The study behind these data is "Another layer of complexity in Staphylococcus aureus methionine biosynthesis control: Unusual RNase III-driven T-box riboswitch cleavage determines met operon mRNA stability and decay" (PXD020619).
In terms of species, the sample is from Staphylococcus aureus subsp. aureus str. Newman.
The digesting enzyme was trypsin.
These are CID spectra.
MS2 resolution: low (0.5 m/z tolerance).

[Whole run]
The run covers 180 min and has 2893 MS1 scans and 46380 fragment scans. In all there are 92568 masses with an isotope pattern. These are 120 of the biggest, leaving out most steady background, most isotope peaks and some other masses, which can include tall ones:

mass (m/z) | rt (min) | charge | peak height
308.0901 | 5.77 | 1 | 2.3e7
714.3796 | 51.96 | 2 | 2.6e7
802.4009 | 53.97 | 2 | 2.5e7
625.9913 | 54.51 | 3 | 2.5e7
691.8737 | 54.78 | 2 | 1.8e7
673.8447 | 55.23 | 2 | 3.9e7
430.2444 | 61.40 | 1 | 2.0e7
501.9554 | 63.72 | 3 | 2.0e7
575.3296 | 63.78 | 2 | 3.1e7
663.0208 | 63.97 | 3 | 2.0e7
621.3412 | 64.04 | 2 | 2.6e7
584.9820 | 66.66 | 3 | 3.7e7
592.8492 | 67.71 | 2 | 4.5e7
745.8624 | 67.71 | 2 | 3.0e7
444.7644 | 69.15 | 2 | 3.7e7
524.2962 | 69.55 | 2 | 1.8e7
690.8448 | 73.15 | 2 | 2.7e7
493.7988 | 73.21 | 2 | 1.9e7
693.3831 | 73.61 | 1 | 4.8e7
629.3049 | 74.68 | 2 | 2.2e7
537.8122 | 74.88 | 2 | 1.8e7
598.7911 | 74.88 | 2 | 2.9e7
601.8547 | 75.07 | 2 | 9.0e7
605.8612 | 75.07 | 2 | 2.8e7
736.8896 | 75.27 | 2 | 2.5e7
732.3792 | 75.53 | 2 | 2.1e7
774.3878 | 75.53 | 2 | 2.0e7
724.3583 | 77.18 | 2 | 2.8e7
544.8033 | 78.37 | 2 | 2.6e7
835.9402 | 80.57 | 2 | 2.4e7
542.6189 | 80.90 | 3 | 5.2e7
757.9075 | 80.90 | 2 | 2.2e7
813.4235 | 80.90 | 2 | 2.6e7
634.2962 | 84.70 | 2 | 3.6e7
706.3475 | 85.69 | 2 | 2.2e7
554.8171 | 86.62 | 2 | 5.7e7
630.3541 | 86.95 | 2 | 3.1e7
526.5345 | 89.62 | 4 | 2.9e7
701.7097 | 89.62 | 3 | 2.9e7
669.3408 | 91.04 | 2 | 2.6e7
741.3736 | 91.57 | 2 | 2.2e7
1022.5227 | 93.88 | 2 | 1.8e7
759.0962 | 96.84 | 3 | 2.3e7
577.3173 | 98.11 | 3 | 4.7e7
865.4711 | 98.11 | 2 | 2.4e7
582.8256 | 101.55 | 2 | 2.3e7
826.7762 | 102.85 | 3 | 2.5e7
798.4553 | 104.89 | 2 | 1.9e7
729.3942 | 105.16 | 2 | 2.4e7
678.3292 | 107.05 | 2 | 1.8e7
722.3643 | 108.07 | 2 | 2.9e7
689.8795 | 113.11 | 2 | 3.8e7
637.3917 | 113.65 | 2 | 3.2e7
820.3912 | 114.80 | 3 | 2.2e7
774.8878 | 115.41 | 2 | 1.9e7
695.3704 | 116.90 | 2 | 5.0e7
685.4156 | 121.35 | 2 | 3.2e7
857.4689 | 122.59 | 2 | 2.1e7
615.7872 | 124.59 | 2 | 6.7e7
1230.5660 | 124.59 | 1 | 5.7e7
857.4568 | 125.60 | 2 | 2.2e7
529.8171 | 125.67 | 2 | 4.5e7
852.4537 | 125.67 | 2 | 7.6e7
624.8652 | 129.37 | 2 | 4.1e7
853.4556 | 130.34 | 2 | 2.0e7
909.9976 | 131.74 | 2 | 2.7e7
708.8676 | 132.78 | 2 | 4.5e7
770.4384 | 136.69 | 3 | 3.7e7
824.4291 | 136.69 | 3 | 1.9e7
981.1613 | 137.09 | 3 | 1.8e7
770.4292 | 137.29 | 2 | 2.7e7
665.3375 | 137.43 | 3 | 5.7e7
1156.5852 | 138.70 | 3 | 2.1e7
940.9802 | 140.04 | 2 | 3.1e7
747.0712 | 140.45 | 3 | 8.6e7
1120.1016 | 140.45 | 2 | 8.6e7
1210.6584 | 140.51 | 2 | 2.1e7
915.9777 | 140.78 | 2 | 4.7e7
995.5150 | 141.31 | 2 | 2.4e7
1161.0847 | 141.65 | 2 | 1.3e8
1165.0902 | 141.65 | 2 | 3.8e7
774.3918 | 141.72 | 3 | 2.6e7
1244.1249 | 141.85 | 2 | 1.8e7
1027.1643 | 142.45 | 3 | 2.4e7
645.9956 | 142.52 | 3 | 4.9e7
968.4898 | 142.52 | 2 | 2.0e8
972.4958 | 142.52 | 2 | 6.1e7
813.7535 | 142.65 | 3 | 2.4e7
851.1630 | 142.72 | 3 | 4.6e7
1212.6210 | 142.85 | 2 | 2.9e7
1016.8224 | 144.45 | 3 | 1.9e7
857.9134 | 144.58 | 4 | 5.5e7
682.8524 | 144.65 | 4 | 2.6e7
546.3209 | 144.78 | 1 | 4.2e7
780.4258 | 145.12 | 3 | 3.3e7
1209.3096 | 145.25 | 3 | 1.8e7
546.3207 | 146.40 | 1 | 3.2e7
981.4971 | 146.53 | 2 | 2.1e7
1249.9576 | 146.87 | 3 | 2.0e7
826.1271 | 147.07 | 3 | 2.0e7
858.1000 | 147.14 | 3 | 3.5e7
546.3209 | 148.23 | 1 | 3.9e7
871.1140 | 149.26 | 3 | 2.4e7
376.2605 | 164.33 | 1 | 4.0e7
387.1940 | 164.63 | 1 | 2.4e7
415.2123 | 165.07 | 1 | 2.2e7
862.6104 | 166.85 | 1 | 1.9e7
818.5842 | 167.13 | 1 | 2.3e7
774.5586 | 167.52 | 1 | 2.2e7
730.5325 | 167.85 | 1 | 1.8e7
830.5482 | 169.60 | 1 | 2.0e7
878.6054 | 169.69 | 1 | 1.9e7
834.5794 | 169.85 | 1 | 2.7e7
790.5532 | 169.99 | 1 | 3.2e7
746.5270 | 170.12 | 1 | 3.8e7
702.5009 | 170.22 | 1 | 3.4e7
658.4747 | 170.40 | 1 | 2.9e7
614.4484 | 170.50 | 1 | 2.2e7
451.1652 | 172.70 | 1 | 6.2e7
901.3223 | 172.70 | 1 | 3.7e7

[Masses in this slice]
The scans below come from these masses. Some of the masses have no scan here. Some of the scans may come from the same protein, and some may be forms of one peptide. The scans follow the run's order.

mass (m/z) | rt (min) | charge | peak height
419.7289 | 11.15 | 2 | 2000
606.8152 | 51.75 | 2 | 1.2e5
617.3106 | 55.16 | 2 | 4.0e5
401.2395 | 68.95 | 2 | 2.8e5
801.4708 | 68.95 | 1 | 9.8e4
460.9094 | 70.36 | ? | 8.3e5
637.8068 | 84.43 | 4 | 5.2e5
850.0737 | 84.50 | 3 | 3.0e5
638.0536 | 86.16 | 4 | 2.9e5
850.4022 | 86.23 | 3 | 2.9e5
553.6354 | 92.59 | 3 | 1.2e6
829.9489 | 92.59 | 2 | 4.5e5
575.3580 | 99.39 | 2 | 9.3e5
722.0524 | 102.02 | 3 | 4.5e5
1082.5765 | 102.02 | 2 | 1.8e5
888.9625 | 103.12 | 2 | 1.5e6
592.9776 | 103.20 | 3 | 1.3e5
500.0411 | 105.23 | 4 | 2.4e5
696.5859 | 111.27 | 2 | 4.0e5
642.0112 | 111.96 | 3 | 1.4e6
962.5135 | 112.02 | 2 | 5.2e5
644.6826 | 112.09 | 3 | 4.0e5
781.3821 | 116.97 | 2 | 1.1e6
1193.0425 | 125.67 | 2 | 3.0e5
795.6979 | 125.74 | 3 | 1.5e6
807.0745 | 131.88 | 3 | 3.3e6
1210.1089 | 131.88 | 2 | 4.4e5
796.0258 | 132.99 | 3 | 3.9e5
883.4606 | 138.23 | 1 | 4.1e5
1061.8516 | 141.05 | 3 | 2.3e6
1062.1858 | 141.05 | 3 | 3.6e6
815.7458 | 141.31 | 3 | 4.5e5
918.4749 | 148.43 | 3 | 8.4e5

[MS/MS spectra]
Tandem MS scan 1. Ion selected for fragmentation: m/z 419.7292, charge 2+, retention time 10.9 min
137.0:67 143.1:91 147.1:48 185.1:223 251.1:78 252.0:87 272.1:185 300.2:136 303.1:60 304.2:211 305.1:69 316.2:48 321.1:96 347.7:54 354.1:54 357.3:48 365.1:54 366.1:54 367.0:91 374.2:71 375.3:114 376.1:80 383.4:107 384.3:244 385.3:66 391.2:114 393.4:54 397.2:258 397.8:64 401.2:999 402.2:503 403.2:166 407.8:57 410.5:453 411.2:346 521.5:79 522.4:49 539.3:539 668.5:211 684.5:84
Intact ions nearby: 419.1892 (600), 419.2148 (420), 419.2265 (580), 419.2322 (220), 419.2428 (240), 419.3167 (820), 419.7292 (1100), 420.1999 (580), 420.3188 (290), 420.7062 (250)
Peak assignments: none
Top hit: no reliable match

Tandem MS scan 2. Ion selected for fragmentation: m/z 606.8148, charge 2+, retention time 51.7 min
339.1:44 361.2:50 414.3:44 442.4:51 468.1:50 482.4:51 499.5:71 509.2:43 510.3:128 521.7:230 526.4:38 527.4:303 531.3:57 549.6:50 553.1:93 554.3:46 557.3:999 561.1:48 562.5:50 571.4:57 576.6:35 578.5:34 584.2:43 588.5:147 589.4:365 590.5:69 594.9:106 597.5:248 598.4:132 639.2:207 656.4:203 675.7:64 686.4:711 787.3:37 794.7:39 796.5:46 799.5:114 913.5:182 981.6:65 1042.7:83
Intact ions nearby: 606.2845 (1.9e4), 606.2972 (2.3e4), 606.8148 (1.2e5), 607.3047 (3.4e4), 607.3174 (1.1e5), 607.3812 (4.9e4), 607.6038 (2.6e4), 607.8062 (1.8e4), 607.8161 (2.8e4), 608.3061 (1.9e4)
Peak assignments: 361.2 [y3] | 414.3 [b4] | 510.3 [b5-17] | 521.7 [y9^2] | 527.4 [b5] | 557.3 [y5] | 571.4 [y10^2] | 656.4 [b6] | 686.4 [y6] | 799.5 [y7] | 913.5 [y8] | 981.6 [b9] | 1042.7 [y9]
Top hit: AVENLEPVEGR
P(correct): 99%
Protein: UDP-N-acetylmuramoyl-L-alanyl-D-glutamate--L-lysine ligase (murE, P65479)

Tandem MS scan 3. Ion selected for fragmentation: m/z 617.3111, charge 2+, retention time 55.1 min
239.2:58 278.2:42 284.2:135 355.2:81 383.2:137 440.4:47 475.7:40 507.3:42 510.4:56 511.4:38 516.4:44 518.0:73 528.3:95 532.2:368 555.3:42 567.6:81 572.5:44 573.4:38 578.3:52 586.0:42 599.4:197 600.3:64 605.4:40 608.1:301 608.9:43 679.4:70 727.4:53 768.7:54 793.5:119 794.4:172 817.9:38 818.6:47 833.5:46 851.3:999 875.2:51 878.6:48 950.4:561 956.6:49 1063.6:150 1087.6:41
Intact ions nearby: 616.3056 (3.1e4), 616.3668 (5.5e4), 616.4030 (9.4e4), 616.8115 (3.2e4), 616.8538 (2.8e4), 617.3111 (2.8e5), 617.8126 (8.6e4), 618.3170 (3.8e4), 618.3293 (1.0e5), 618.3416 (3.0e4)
Peak assignments: 278.2 [y2] | 284.2 [b3] | 355.2 [a4] | 383.2 [b4] | 440.4 [b5] | 475.7 [y9^2] | 507.3 [y4] | 532.2 [y10^2] | 555.3 [b6] | 567.6 [y11^2] | 578.3 [y5] | 608.1 [precursor-18^2] | 679.4 [y6] | 727.4 [b8] | 794.4 [y7] | 833.5 [y8-18] | 851.3 [y8] | 950.4 [y9] | 956.6 [b10] | 1063.6 [y10] | 1087.6 [b11]
Top hit: VAIVGDTANDMK
P(correct): 99%
Protein: Haloacid dehalogenase-like hydrolase (NWMN_0517, A0A0H3K6G3)

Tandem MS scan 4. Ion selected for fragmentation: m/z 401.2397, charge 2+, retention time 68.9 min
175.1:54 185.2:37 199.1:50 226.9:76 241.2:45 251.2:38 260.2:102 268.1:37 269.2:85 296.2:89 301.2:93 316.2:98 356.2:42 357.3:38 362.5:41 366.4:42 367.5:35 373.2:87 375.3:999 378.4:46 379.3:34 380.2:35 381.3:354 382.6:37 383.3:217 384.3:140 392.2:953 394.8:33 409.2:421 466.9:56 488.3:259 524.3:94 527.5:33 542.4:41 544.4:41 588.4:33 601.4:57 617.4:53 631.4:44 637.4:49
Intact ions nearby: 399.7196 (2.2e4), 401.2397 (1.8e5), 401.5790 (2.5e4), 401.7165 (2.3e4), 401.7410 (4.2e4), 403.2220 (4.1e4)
Peak assignments: 260.2 [y2] | 296.2 [b3-18] | 301.2 [y5^2] | 375.3 [y3] | 392.2 [precursor-18^2] | 409.2 [b4-18] | 488.3 [y4] | 524.3 [b5-18] | 542.4 [b5] | 601.4 [y5] | 637.4 [b6-18]
Top hit: EALIDLK
P(correct): 95%
Protein: Haloacid dehalogenase-like hydrolase (NWMN_0517, A0A0H3K6G3)

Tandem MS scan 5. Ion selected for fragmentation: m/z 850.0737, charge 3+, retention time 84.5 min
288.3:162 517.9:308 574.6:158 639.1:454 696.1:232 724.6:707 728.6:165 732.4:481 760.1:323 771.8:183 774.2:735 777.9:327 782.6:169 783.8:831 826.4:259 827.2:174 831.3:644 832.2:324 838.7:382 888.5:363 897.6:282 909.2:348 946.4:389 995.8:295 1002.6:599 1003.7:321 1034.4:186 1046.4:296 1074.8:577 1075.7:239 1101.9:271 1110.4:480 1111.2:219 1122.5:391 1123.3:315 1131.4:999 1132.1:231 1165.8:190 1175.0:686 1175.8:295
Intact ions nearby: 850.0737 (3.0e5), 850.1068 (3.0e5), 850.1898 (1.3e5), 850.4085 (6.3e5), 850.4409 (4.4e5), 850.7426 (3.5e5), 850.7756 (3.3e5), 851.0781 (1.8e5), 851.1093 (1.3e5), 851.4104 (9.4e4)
Peak assignments: 288.3 [y2] | 517.9 [b8^2] | 574.6 [b9^2] | 639.1 [b10^2] | 696.1 [b11^2] | 724.6 [b12^2] | 728.6 [y19^3] | 732.4 [y6] | 774.2 [b13^2] | 826.4 [y15^2] | 831.3 [b14^2 or y7] | 888.5 [y8] | 897.6 [b7] | 909.2 [b16^2] | 1002.6 [y9] | 1003.7 [y9 isotope] | 1034.4 [b8] | 1101.9 [y10] | 1131.4 [b20^2]
Top hit: SYDRPYDHLENGVNGVTVEDIR
P(correct): 99%
Protein: D-alanine aminotransferase (dat, P63511)

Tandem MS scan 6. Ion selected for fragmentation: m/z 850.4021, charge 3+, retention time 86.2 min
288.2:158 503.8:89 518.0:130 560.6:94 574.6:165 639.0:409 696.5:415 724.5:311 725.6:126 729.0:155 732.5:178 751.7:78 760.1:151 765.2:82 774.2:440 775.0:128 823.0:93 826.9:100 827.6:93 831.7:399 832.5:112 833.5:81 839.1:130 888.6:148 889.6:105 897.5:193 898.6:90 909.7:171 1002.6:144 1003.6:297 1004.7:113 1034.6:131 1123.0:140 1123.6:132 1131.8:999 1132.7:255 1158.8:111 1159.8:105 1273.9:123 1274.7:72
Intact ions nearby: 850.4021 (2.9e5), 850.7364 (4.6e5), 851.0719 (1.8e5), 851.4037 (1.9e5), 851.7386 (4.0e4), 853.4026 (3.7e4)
Against scan 5, the neutral mass is about 0.99 Da heavier. Shared peaks include that scan's b11^2, b13^2, b20^2, y2, y6, y8, y9 and y19^3.
Peak assignments: 288.2 [y2] | 518.0 [b8^2] | 574.6 [b9^2] | 639.0 [b10^2] | 696.5 [b11^2] | 729.0 [y19^3] | 732.5 [y6] | 774.2 [b13^2] | 826.9 [y15^2] | 831.7 [y7 or b14^2] | 888.6 [y8] | 889.6 [y8 isotope] | 897.5 [b7] | 898.6 [b7 isotope] | 909.7 [b16^2] | 1002.6 [y9] | 1034.6 [b8] | 1131.8 [b20^2] | 1158.8 [y11]
Top hit: SYDRPYDHLEN(+0.98)GVNGVTVEDIR
P(correct): 85%
Other candidates: SYDRPYDHLENGVN(+0.98)GVTVEDIR (10%)
Protein: D-alanine aminotransferase (dat, P63511)

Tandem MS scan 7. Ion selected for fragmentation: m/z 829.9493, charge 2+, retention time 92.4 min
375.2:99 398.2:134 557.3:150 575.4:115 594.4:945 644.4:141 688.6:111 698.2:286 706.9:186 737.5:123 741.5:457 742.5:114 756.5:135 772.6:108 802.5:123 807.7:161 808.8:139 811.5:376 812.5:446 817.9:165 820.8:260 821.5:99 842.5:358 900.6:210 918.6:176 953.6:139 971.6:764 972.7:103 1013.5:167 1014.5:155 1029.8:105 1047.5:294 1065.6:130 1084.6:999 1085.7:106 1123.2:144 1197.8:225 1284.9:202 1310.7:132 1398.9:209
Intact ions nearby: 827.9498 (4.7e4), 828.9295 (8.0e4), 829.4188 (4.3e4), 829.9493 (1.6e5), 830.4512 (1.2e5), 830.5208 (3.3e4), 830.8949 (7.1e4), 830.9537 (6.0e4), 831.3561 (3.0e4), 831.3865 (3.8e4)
Peak assignments: 375.2 [b3] | 398.2 [y3] | 557.3 [b5-18] | 575.4 [b5] | 594.4 [y5] | 688.6 [b6] | 741.5 [y6] | 742.5 [y6 isotope] | 756.5 [y13^2] | 842.5 [y7] | 900.6 [b8-18] | 918.6 [b8] | 953.6 [y8-18] | 971.6 [y8] | 972.7 [y8 isotope] | 1065.6 [b9] | 1084.6 [y9] | 1085.7 [y9 isotope] | 1197.8 [y10] | 1284.9 [y11] | 1398.9 [b12]
Top hit: FVQSLLETFPVHNK
P(correct): 99%
Protein: Haloacid dehalogenase-like hydrolase (NWMN_0517, A0A0H3K6G3)

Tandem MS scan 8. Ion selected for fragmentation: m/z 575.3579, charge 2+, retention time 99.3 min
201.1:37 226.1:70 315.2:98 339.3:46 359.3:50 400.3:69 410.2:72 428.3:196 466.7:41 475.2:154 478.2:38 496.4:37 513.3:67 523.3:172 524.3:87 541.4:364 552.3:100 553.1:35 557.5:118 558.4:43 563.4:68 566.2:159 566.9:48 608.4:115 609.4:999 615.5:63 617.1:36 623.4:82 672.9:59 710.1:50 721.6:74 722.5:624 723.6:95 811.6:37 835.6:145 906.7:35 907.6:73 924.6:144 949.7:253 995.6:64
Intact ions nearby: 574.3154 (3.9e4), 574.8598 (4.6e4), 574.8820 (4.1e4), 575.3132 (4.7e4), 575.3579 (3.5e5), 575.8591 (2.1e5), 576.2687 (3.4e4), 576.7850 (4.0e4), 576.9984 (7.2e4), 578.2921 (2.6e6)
Peak assignments: 201.1 [b2] | 226.1 [y2] | 315.2 [b3] | 339.3 [y3] | 400.3 [a4] | 410.2 [b4-18] | 428.3 [b4] | 475.2 [y9^2] | 513.3 [a5] | 523.3 [b5-18] | 541.4 [b5] | 552.3 [y5] | 566.2 [precursor-18^2] | 609.4 [y6] | 722.5 [y7] | 723.6 [y7 isotope] | 811.6 [b8] | 835.6 [y8] | 907.6 [b9-17] | 924.6 [b9] | 949.7 [y9] | 995.6 [b10]
Top hit: SLNLLGNVLAK(+8.01)
P(correct): 99%
Protein: D-alanine aminotransferase (dat, P63511)

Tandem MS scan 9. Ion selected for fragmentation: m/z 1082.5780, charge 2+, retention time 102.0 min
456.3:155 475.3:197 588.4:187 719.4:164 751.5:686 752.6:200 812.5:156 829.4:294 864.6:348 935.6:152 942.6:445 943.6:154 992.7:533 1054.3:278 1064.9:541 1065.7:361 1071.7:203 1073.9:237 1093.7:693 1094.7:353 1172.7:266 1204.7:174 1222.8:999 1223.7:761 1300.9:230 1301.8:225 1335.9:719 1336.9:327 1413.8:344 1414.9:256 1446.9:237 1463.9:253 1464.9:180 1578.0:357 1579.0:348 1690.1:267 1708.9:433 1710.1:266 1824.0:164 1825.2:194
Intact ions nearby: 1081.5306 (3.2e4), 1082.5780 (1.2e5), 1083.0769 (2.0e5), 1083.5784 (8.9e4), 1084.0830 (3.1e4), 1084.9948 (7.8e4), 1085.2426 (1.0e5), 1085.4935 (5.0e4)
Peak assignments: 456.3 [b4] | 475.3 [y4] | 588.4 [y5] | 751.5 [y6] | 752.6 [y6 isotope] | 812.5 [b7-17] | 829.4 [b7] | 864.6 [y7] | 935.6 [y8] | 942.6 [b8] | 943.6 [b8 isotope] | 992.7 [y9] | 1071.7 [b9] | 1073.9 [precursor-18^2] | 1093.7 [y10] | 1094.7 [y10 isotope] | 1172.7 [b10] | 1204.7 [y11-18] | 1222.8 [y11] | 1223.7 [y11 isotope] | 1300.9 [b12] | 1301.8 [b12 isotope] | 1335.9 [y12] | 1336.9 [y12 isotope] | 1413.8 [b13] | 1414.9 [b13 isotope] | 1446.9 [y13-17] | 1463.9 [y13] | 1464.9 [y13 isotope] | 1578.0 [y14] | 1579.0 [y14 isotope] | 1690.1 [b15] | 1708.9 [y15] | 1710.1 [y15 isotope] | 1824.0 [y16]
Top hit: KLVDMNQIETGAIYIQATR
P(correct): 99%
Protein: D-alanine aminotransferase (dat, P63511)

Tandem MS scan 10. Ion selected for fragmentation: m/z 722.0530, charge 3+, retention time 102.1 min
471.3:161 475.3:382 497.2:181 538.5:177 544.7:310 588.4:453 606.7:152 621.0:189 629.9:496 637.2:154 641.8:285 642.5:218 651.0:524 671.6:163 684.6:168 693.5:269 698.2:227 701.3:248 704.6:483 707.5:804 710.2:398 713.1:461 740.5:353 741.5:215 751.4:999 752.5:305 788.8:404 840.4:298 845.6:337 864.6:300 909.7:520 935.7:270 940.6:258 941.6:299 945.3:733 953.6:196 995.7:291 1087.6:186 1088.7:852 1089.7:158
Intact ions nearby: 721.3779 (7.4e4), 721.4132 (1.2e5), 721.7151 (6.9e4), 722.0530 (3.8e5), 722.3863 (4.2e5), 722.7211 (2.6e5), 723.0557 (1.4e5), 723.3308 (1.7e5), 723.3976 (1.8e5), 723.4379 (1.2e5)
Same neutral mass as scan 9, in a different charge state and at about the same time. Recurring here: that scan's y4, y5, y6 and y7.
Peak assignments: 475.3 [y4] | 497.2 [y9^2] | 538.5 [y10-18^2] | 588.4 [y5] | 641.8 [b12-18^2] | 651.0 [b12^2] | 701.3 [b6] | 707.5 [b13^2] | 751.4 [y6] | 752.5 [y6 isotope] | 845.6 [b15^2] | 864.6 [y7] | 909.7 [b16^2] | 945.3 [b17^2] | 995.7 [b18^2]
Top hit: KLVDMNQIETGAIYIQATR
P(correct): 99%
Protein: D-alanine aminotransferase (dat, P63511)

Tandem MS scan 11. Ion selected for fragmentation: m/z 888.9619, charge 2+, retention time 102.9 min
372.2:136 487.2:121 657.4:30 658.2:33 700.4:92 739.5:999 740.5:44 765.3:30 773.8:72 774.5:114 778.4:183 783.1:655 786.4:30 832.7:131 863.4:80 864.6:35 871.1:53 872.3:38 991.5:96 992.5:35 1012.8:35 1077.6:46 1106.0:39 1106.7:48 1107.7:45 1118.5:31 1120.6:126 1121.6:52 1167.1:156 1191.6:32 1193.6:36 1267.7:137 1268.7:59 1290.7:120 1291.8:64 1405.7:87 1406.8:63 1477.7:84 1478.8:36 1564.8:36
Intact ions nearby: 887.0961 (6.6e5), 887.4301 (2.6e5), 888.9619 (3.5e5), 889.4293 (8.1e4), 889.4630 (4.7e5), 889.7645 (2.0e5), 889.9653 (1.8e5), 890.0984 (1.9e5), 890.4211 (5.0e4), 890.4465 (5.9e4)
Peak assignments: 372.2 [y3] | 487.2 [y4] | 657.4 [b6] | 700.4 [y6] | 739.5 [y12^2] | 773.8 [y13-18^2] | 783.1 [y13^2] | 786.4 [b7] | 863.4 [y7] | 864.6 [y7 isotope] | 991.5 [y8] | 992.5 [y8 isotope] | 1077.6 [b9] | 1120.6 [y9] | 1121.6 [y9 isotope] | 1191.6 [b10] | 1267.7 [y10] | 1268.7 [y10 isotope] | 1290.7 [b11] | 1291.8 [b11 isotope] | 1405.7 [b12] | 1406.8 [b12 isotope] | 1477.7 [y12] | 1478.8 [y12 isotope] | 1564.8 [y13]
Top hit: VLSPLFEQYNVDPQK
P(correct): 99%
Protein: Haloacid dehalogenase-like hydrolase (NWMN_0517, A0A0H3K6G3)

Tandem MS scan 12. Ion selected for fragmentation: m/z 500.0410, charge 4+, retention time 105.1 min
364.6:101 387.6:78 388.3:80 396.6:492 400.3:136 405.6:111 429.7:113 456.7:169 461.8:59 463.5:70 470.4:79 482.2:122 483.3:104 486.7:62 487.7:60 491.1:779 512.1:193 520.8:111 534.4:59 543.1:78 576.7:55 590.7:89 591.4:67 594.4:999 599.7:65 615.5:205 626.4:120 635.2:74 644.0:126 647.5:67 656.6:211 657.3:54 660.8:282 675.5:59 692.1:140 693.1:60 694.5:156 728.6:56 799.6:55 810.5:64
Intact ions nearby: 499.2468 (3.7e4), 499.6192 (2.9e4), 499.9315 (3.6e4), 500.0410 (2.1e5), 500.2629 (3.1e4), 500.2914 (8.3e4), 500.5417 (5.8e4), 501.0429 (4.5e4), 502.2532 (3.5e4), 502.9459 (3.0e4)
Peak assignments: 396.6 [y10^3] | 400.3 [y7^2] | 456.7 [y8^2] | 520.8 [y9^2] | 594.4 [y10^2] | 599.7 [b10^2] | 615.5 [y5] | 626.4 [b11-18^2] | 644.0 [y11^2] | 692.1 [b12^2] | 694.5 [y12^2] | 728.6 [y6] | 799.6 [y7] | 810.5 [b7]
Top hit: QK(+8.01)DTETVFQLALPHLIK(+8.01)
P(correct): 99%
Protein: Glutamate--tRNA ligase (gltX, A6QEI0)

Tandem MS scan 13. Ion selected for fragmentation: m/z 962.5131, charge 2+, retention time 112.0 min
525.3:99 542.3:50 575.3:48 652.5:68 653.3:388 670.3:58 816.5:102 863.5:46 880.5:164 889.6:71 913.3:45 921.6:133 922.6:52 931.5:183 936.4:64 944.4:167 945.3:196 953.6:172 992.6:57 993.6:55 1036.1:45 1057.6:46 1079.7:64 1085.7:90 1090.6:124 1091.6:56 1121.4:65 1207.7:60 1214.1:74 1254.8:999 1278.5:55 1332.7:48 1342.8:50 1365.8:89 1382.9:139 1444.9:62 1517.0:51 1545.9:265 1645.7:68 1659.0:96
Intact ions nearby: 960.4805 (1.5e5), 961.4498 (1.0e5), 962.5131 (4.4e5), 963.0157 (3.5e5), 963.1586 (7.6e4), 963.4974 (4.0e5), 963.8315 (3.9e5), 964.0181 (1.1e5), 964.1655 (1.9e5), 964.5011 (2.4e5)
Peak assignments: 525.3 [b4-17] | 542.3 [b4] | 575.3 [y5] | 652.5 [b5-18] | 653.3 [b5-17] | 670.3 [b5] | 816.5 [y7] | 863.5 [b7-17] | 880.5 [b7] | 931.5 [y8] | 953.6 [precursor-18^2] | 993.6 [b8] | 1090.6 [b9-18] | 1254.8 [y11] | 1332.7 [b11-17] | 1365.8 [y12-17] | 1382.9 [y12] | 1444.9 [b12-18] | 1545.9 [y13] | 1659.0 [y14]
Top hit: QHIYQPLIDQLLAEDK
P(correct): 99%
Protein: Glutamate--tRNA ligase (gltX, A6QEI0)

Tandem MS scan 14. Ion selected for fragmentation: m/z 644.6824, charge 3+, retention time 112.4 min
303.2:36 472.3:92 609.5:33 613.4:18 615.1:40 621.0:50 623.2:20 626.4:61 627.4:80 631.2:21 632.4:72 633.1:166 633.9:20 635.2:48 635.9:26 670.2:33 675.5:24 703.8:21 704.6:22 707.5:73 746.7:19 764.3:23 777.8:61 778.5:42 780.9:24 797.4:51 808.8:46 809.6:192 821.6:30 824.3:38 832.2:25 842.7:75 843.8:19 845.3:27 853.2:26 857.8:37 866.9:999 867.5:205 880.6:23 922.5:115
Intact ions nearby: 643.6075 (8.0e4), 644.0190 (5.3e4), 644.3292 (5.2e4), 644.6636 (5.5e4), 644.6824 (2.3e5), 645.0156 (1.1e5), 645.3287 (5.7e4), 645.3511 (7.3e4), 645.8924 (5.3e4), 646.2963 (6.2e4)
Peak assignments: 670.2 [b5] | 675.5 [b11^2] | 824.3 [y7] | 922.5 [y8-17]
Top hit: QHIYQPLIDQLLAEDK(+8.01)
P(correct): 45%
Other candidates: something unlisted (55%)
Protein: Glutamate--tRNA ligase (gltX, A6QEI0), if the peptide is right

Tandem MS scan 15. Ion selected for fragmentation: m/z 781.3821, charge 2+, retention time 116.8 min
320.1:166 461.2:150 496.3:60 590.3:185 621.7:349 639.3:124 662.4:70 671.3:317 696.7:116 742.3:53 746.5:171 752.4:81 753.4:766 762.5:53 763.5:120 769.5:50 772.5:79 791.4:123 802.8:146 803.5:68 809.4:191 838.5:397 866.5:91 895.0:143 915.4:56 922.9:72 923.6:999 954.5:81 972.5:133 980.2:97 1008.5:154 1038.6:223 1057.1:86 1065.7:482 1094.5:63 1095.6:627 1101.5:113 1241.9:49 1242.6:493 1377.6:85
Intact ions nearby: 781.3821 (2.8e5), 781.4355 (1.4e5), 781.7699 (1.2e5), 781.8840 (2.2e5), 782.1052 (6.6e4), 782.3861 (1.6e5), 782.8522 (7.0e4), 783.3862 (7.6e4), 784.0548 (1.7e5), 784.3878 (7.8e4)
Peak assignments: 320.1 [b3] | 461.2 [y3] | 496.3 [a5] | 590.3 [y4] | 621.7 [y10^2] | 639.3 [b6] | 662.4 [y11-18^2] | 671.3 [y11^2] | 753.4 [y5] | 772.5 [precursor-18^2] | 791.4 [b8-18] | 809.4 [b8] | 866.5 [y6] | 923.6 [y7] | 954.5 [b9-18] | 972.5 [b9] | 1038.6 [y8] | 1095.6 [y9] | 1101.5 [b10] | 1242.6 [y10] | 1377.6 [b12]
Top hit: GYVFGDGIYEYIR(+10.01)
P(correct): 99%
Protein: D-alanine aminotransferase (dat, P63511)

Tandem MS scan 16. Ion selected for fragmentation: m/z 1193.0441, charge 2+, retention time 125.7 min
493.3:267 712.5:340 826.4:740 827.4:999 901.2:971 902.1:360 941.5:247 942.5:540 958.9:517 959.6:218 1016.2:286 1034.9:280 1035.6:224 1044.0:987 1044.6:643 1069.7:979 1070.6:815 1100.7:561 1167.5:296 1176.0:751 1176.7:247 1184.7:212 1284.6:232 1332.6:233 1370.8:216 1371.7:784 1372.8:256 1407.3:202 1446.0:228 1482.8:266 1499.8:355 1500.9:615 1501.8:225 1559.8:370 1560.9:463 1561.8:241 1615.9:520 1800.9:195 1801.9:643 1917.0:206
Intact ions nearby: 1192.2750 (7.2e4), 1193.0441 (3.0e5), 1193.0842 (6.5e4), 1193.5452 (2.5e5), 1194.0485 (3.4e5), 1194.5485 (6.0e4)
Peak assignments: 712.5 [y6] | 826.4 [y7] | 901.2 [y15^2] | 941.5 [y8] | 958.9 [y16^2] | 1044.0 [y18^2] | 1069.7 [y9] | 1070.6 [y9 isotope] | 1167.5 [y10-17] | 1370.8 [y12] | 1482.8 [y13-17] | 1499.8 [y13] | 1559.8 [b13] | 1800.9 [y15]
Top hit: WLGLDWDESVDKDNGYGPYR
P(correct): 99%
Protein: Glutamate--tRNA ligase (gltX, A6QEI0)

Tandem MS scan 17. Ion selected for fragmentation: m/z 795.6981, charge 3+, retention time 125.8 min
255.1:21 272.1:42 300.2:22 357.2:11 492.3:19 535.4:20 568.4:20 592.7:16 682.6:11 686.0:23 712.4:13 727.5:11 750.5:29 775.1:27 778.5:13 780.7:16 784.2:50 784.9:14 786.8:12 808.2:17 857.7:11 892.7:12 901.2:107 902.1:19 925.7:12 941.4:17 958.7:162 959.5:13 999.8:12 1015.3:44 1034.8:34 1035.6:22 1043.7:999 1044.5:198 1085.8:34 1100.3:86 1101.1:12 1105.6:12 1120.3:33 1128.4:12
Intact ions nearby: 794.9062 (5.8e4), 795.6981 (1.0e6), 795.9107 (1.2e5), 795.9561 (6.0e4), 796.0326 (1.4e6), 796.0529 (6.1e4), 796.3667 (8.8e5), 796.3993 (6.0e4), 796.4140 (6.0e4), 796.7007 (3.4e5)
Same neutral mass as scan 16, in a different charge state and at about the same time. The peaks in common include scan 16's y15^2, y16^2 and y18^2.
Peak assignments: 272.1 [a2] | 300.2 [b2] | 686.0 [y12^2] | 750.5 [y13^2] | 901.2 [y15^2] | 958.7 [y16^2] | 1043.7 [y18^2] | 1100.3 [y19^2]
Top hit: WLGLDWDESVDKDNGYGPYR
P(correct): 99%
Protein: Glutamate--tRNA ligase (gltX, A6QEI0)

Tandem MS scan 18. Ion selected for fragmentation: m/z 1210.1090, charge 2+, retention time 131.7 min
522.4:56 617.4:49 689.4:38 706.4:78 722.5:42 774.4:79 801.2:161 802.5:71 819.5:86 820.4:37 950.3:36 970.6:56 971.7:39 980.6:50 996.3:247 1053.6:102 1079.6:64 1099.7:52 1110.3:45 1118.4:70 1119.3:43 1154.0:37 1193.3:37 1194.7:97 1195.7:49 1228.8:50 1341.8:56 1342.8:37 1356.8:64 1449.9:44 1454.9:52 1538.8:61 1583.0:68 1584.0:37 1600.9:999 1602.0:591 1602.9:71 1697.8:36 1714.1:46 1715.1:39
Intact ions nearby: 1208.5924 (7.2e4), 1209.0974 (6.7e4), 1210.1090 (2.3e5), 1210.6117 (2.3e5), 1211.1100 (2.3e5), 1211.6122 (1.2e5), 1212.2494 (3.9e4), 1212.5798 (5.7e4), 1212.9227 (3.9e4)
Peak assignments: 522.4 [y4] | 689.4 [b6-17] | 706.4 [b6] | 722.5 [y6] | 801.2 [y13^2] | 802.5 [b7-17] | 819.5 [b7] | 820.4 [b7 isotope] | 970.6 [y8] | 971.7 [y8 isotope] | 996.3 [y16^2] | 1053.6 [y17^2] | 1099.7 [y9] | 1228.8 [y10] | 1356.8 [y11] | 1449.9 [b12] | 1583.0 [y13-18] | 1584.0 [y13-18 isotope] | 1600.9 [y13] | 1602.0 [y13 isotope] | 1697.8 [b14]
Top hit: IAEDYNIPFKEETFTVDFLK
P(correct): 99%
Protein: D-alanine aminotransferase (dat, P63511)

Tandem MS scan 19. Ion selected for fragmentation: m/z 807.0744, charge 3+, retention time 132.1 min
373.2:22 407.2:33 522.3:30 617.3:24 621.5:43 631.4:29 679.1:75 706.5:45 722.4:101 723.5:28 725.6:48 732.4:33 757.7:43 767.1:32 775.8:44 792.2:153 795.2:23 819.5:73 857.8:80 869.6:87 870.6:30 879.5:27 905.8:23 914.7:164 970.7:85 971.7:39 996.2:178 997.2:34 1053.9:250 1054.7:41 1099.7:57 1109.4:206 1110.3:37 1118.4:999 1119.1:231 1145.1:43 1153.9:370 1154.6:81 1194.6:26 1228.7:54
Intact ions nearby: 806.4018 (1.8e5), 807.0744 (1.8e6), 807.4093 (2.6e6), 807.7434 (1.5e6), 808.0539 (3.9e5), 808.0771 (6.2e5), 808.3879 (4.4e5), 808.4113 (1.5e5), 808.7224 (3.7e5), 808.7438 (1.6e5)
The same neutral mass as scan 18, in a different charge state and at about the same time. The peaks in common include that scan's b7, y4, y6, y8, y9, y10, y16^2 and y17^2.
Peak assignments: 407.2 [y3] | 522.3 [y4] | 621.5 [y5] | 679.1 [y11^2] | 706.5 [b6] | 722.4 [y6] | 723.5 [y6 isotope] | 725.6 [b12^2] | 767.1 [b13-18^2] | 792.2 [y13-18^2] | 819.5 [b7] | 857.8 [y14^2] | 869.6 [y7] | 870.6 [y7 isotope] | 914.7 [y15^2] | 970.7 [y8] | 971.7 [y8 isotope] | 996.2 [y16^2] | 1053.9 [y17^2] | 1099.7 [y9] | 1109.4 [y18-18^2] | 1118.4 [y18^2] | 1153.9 [y19^2] | 1228.7 [y10]
Top hit: IAEDYNIPFKEETFTVDFLK
P(correct): 99%
Protein: D-alanine aminotransferase (dat, P63511)

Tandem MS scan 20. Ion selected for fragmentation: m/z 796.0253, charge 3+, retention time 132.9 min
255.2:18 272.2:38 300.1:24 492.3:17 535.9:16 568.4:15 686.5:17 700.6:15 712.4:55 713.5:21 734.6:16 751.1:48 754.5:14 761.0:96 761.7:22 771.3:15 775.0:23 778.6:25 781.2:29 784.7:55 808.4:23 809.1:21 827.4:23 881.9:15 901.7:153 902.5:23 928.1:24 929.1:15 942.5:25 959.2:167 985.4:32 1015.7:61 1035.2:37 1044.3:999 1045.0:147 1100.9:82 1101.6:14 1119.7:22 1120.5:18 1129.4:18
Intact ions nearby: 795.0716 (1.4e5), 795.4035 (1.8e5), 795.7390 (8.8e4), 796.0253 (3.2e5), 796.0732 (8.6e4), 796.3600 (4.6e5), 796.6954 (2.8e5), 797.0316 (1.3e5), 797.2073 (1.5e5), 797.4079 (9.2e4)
Relative to scan 16, the neutral mass is about 0.98 Da heavier. Recurring here: scan 16's y6, y15^2, y16^2 and y18^2.
Peak assignments: 272.2 [a2] | 300.1 [b2] | 712.4 [y6] | 713.5 [y6 isotope] | 751.1 [y13^2] | 808.4 [y14^2] | 827.4 [y7] | 901.7 [y15^2] | 942.5 [y8] | 959.2 [y16^2] | 1035.2 [y18-18^2] | 1044.3 [y18^2] | 1100.9 [y19^2]
Top hit: WLGLDWDESVDKDN(+0.98)GYGPYR
P(correct): 95%
Protein: Glutamate--tRNA ligase (gltX, A6QEI0)

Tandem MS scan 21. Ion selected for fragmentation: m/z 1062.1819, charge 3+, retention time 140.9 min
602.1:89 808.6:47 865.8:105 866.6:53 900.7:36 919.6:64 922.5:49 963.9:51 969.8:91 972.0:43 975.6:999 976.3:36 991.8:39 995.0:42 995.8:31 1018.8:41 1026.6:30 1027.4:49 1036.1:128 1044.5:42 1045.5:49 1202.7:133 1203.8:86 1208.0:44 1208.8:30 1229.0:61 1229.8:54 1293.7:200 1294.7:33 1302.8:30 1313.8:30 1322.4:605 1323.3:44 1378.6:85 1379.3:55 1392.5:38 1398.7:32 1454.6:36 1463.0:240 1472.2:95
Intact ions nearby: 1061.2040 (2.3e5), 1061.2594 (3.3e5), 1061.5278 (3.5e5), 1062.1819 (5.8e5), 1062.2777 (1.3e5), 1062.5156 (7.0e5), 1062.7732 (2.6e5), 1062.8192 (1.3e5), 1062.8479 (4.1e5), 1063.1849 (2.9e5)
Peak assignments: 602.1 [y10^2] | 808.6 [y14^2] | 865.8 [y15^2] | 922.5 [y16^2] | 969.8 [y26-18^3] | 972.0 [y17^2] | 975.6 [y26^3] | 976.3 [y8] | 1036.1 [y18^2] | 1202.7 [y10] | 1203.8 [y10 isotope] | 1229.0 [y21^2] | 1293.7 [y22^2] | 1322.4 [y23^2] | 1378.6 [y24^2] | 1454.6 [b13] | 1463.0 [y26^2]
Top hit: EMPALGEEEQQVIN(+0.98)GEQVPELMTHLFSK
P(correct): 85%
Other candidates: something unlisted (15%)
Protein: Glutamate--tRNA ligase (gltX, A6QEI0)

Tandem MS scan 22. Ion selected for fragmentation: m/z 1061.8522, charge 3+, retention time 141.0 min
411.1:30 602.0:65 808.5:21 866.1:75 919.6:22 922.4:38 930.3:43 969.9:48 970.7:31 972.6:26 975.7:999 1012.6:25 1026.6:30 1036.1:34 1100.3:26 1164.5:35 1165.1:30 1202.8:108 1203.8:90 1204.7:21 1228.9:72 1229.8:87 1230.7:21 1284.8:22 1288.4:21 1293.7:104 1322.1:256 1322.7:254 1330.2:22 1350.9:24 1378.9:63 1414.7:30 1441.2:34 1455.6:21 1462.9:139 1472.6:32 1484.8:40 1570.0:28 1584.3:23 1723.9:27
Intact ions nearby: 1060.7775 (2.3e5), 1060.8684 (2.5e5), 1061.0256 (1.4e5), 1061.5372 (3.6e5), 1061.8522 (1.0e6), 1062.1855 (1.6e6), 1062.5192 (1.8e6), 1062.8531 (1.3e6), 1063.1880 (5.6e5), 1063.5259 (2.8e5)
Against scan 21, this peptide measures about 0.99 Da lighter. The peaks in common include scan 21's y10, y10^2, y14^2, y21^2 and y23^2.
Peak assignments: 411.1 [b4-18] | 602.0 [y10^2] | 808.5 [y14^2] | 1026.6 [y18-18^2] | 1202.8 [y10] | 1203.8 [y10 isotope] | 1228.9 [y21^2] | 1322.1 [y23^2]
Top hit: EMPALGEEEQQVINGEQVPELMTHLFSK
P(correct): 60%
Other candidates: something unlisted (40%)
Protein: Glutamate--tRNA ligase (gltX, A6QEI0), if the peptide is right

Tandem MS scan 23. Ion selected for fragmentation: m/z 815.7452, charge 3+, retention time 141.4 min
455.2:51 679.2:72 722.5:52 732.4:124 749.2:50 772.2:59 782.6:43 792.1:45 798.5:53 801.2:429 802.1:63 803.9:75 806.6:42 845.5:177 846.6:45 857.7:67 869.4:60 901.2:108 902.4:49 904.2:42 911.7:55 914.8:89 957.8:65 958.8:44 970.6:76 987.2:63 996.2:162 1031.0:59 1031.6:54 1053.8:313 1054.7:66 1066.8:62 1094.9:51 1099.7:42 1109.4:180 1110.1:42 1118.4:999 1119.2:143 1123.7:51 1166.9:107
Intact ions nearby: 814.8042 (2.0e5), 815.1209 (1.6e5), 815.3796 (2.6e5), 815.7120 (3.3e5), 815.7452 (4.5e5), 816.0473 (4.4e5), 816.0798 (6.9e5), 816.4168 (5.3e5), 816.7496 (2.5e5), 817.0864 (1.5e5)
Against scan 18, this peptide measures about 26.01 Da heavier. Shared peaks include that scan's y6, y8, y9, y13^2, y16^2 and y17^2. Moved by the same mass: that scan's b6 to 732.4, b7 to 845.5.
Peak assignments: 455.2 [b4] | 679.2 [y11^2] | 722.5 [y6] | 732.4 [b6] | 801.2 [y13^2] | 845.5 [b7] | 846.6 [b7 isotope] | 857.7 [y14^2] | 869.4 [y7] | 914.8 [y15^2] | 970.6 [y8] | 996.2 [y16^2] | 1053.8 [y17^2] | 1099.7 [y9] | 1109.4 [y18-18^2] | 1118.4 [y18^2]
Top hit: (+26.02)-IAEDYNIPFKEETFTVDFLK
P(correct): 85%
Other candidates: something unlisted (15%)
Protein: D-alanine aminotransferase (dat, P63511)

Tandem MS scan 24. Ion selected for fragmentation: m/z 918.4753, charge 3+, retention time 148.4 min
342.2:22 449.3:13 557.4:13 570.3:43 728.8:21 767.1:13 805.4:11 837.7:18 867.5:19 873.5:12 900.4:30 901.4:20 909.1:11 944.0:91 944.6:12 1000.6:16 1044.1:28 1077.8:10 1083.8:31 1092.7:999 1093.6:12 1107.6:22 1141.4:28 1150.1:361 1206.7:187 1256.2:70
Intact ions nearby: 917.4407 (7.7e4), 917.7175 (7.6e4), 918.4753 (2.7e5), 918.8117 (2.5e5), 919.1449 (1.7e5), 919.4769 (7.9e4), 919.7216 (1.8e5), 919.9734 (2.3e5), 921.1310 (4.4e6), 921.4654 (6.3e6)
Peak assignments: 342.2 [b3] | 570.3 [b5] | 728.8 [y20^3] | 867.5 [b8] | 944.0 [y17^2] | 1044.1 [y19^2] | 1083.8 [y20-18^2] | 1092.7 [y20^2] | 1107.6 [y10] | 1141.4 [y21-18^2] | 1150.1 [y21^2] | 1206.7 [y22^2] | 1256.2 [y23^2]
Top hit: LEVLDPSLPIDLIIDYAHTADGMNK
P(correct): 99%
Protein: UDP-N-acetylmuramoyl-L-alanyl-D-glutamate--L-lysine ligase (murE, P65479)

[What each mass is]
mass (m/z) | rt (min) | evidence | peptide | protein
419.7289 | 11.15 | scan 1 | unlabelled | -
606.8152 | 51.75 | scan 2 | AVENLEPVEGR | murE
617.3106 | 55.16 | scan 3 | VAIVGDTANDMK | Haloacid dehalogenase-like hydrolase (A0A0H3K6G3)
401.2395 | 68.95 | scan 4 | EALIDLK | Haloacid dehalogenase-like hydrolase (A0A0H3K6G3)
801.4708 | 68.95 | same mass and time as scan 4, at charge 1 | EALIDLK | Haloacid dehalogenase-like hydrolase (A0A0H3K6G3)
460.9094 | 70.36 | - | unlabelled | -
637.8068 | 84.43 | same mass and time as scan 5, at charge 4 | SYDRPYDHLENGVNGVTVEDIR | dat
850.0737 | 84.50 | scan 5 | SYDRPYDHLENGVNGVTVEDIR | dat
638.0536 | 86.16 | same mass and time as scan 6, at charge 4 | SYDRPYDHLEN(+0.98)GVNGVTVEDIR (site uncertain) | dat
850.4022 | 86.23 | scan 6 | SYDRPYDHLEN(+0.98)GVNGVTVEDIR (site uncertain) | dat
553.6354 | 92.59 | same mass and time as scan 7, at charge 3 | FVQSLLETFPVHNK | Haloacid dehalogenase-like hydrolase (A0A0H3K6G3)
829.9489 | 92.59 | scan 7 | FVQSLLETFPVHNK | Haloacid dehalogenase-like hydrolase (A0A0H3K6G3)
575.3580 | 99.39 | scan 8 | SLNLLGNVLAK(+8.01) | dat
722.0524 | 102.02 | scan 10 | KLVDMNQIETGAIYIQATR | dat
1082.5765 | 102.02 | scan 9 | KLVDMNQIETGAIYIQATR | dat
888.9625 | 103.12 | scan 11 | VLSPLFEQYNVDPQK | Haloacid dehalogenase-like hydrolase (A0A0H3K6G3)
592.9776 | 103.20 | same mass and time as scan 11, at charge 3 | VLSPLFEQYNVDPQK | Haloacid dehalogenase-like hydrolase (A0A0H3K6G3)
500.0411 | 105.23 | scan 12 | QK(+8.01)DTETVFQLALPHLIK(+8.01) | gltX
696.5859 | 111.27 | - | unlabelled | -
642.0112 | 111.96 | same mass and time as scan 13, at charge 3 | QHIYQPLIDQLLAEDK | gltX
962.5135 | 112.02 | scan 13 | QHIYQPLIDQLLAEDK | gltX
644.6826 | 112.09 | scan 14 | QHIYQPLIDQLLAEDK(+8.01) (only a guess) | gltX, if the peptide is right
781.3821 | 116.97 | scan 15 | GYVFGDGIYEYIR(+10.01) | dat
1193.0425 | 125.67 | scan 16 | WLGLDWDESVDKDNGYGPYR | gltX
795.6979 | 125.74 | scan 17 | WLGLDWDESVDKDNGYGPYR | gltX
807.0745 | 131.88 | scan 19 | IAEDYNIPFKEETFTVDFLK | dat
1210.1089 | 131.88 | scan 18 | IAEDYNIPFKEETFTVDFLK | dat
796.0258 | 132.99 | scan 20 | WLGLDWDESVDKDN(+0.98)GYGPYR | gltX
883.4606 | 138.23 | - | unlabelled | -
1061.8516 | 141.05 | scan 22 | EMPALGEEEQQVINGEQVPELMTHLFSK (uncertain) | gltX, if the peptide is right
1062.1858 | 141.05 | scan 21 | EMPALGEEEQQVIN(+0.98)GEQVPELMTHLFSK | gltX
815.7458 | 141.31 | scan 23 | (+26.02)-IAEDYNIPFKEETFTVDFLK | dat
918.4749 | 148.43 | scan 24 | LEVLDPSLPIDLIIDYAHTADGMNK | murE

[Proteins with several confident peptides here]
- Scans 2 and 24: 2 peptides of UDP-N-acetylmuramoyl-L-alanyl-D-glutamate--L-lysine ligase (murE, P65479). These scans cover residues 325-360 of its 494 residues.
- Scans 3, 4, 7 and 11: 4 peptides of Haloacid dehalogenase-like hydrolase (NWMN_0517, A0A0H3K6G3). These scans cover residues 26-39, 106-112 and 160-186 of its 227 residues.
- Scans 5, 6, 8, 9, 10, 15, 18, 19 and 23: 5 peptides of D-alanine aminotransferase (dat, P63511). These scans cover residues 24-36, 76-94, 118-139, 147-157 and 213-232 of its 282 residues.
- Scans 12, 13, 16, 17, 20 and 21: 4 peptides of Glutamate--tRNA ligase (gltX, A6QEI0). These scans cover residues 65-84, 89-104, 331-347 and 390-417 of its 484 residues. Scans 14 and 22 may belong here too.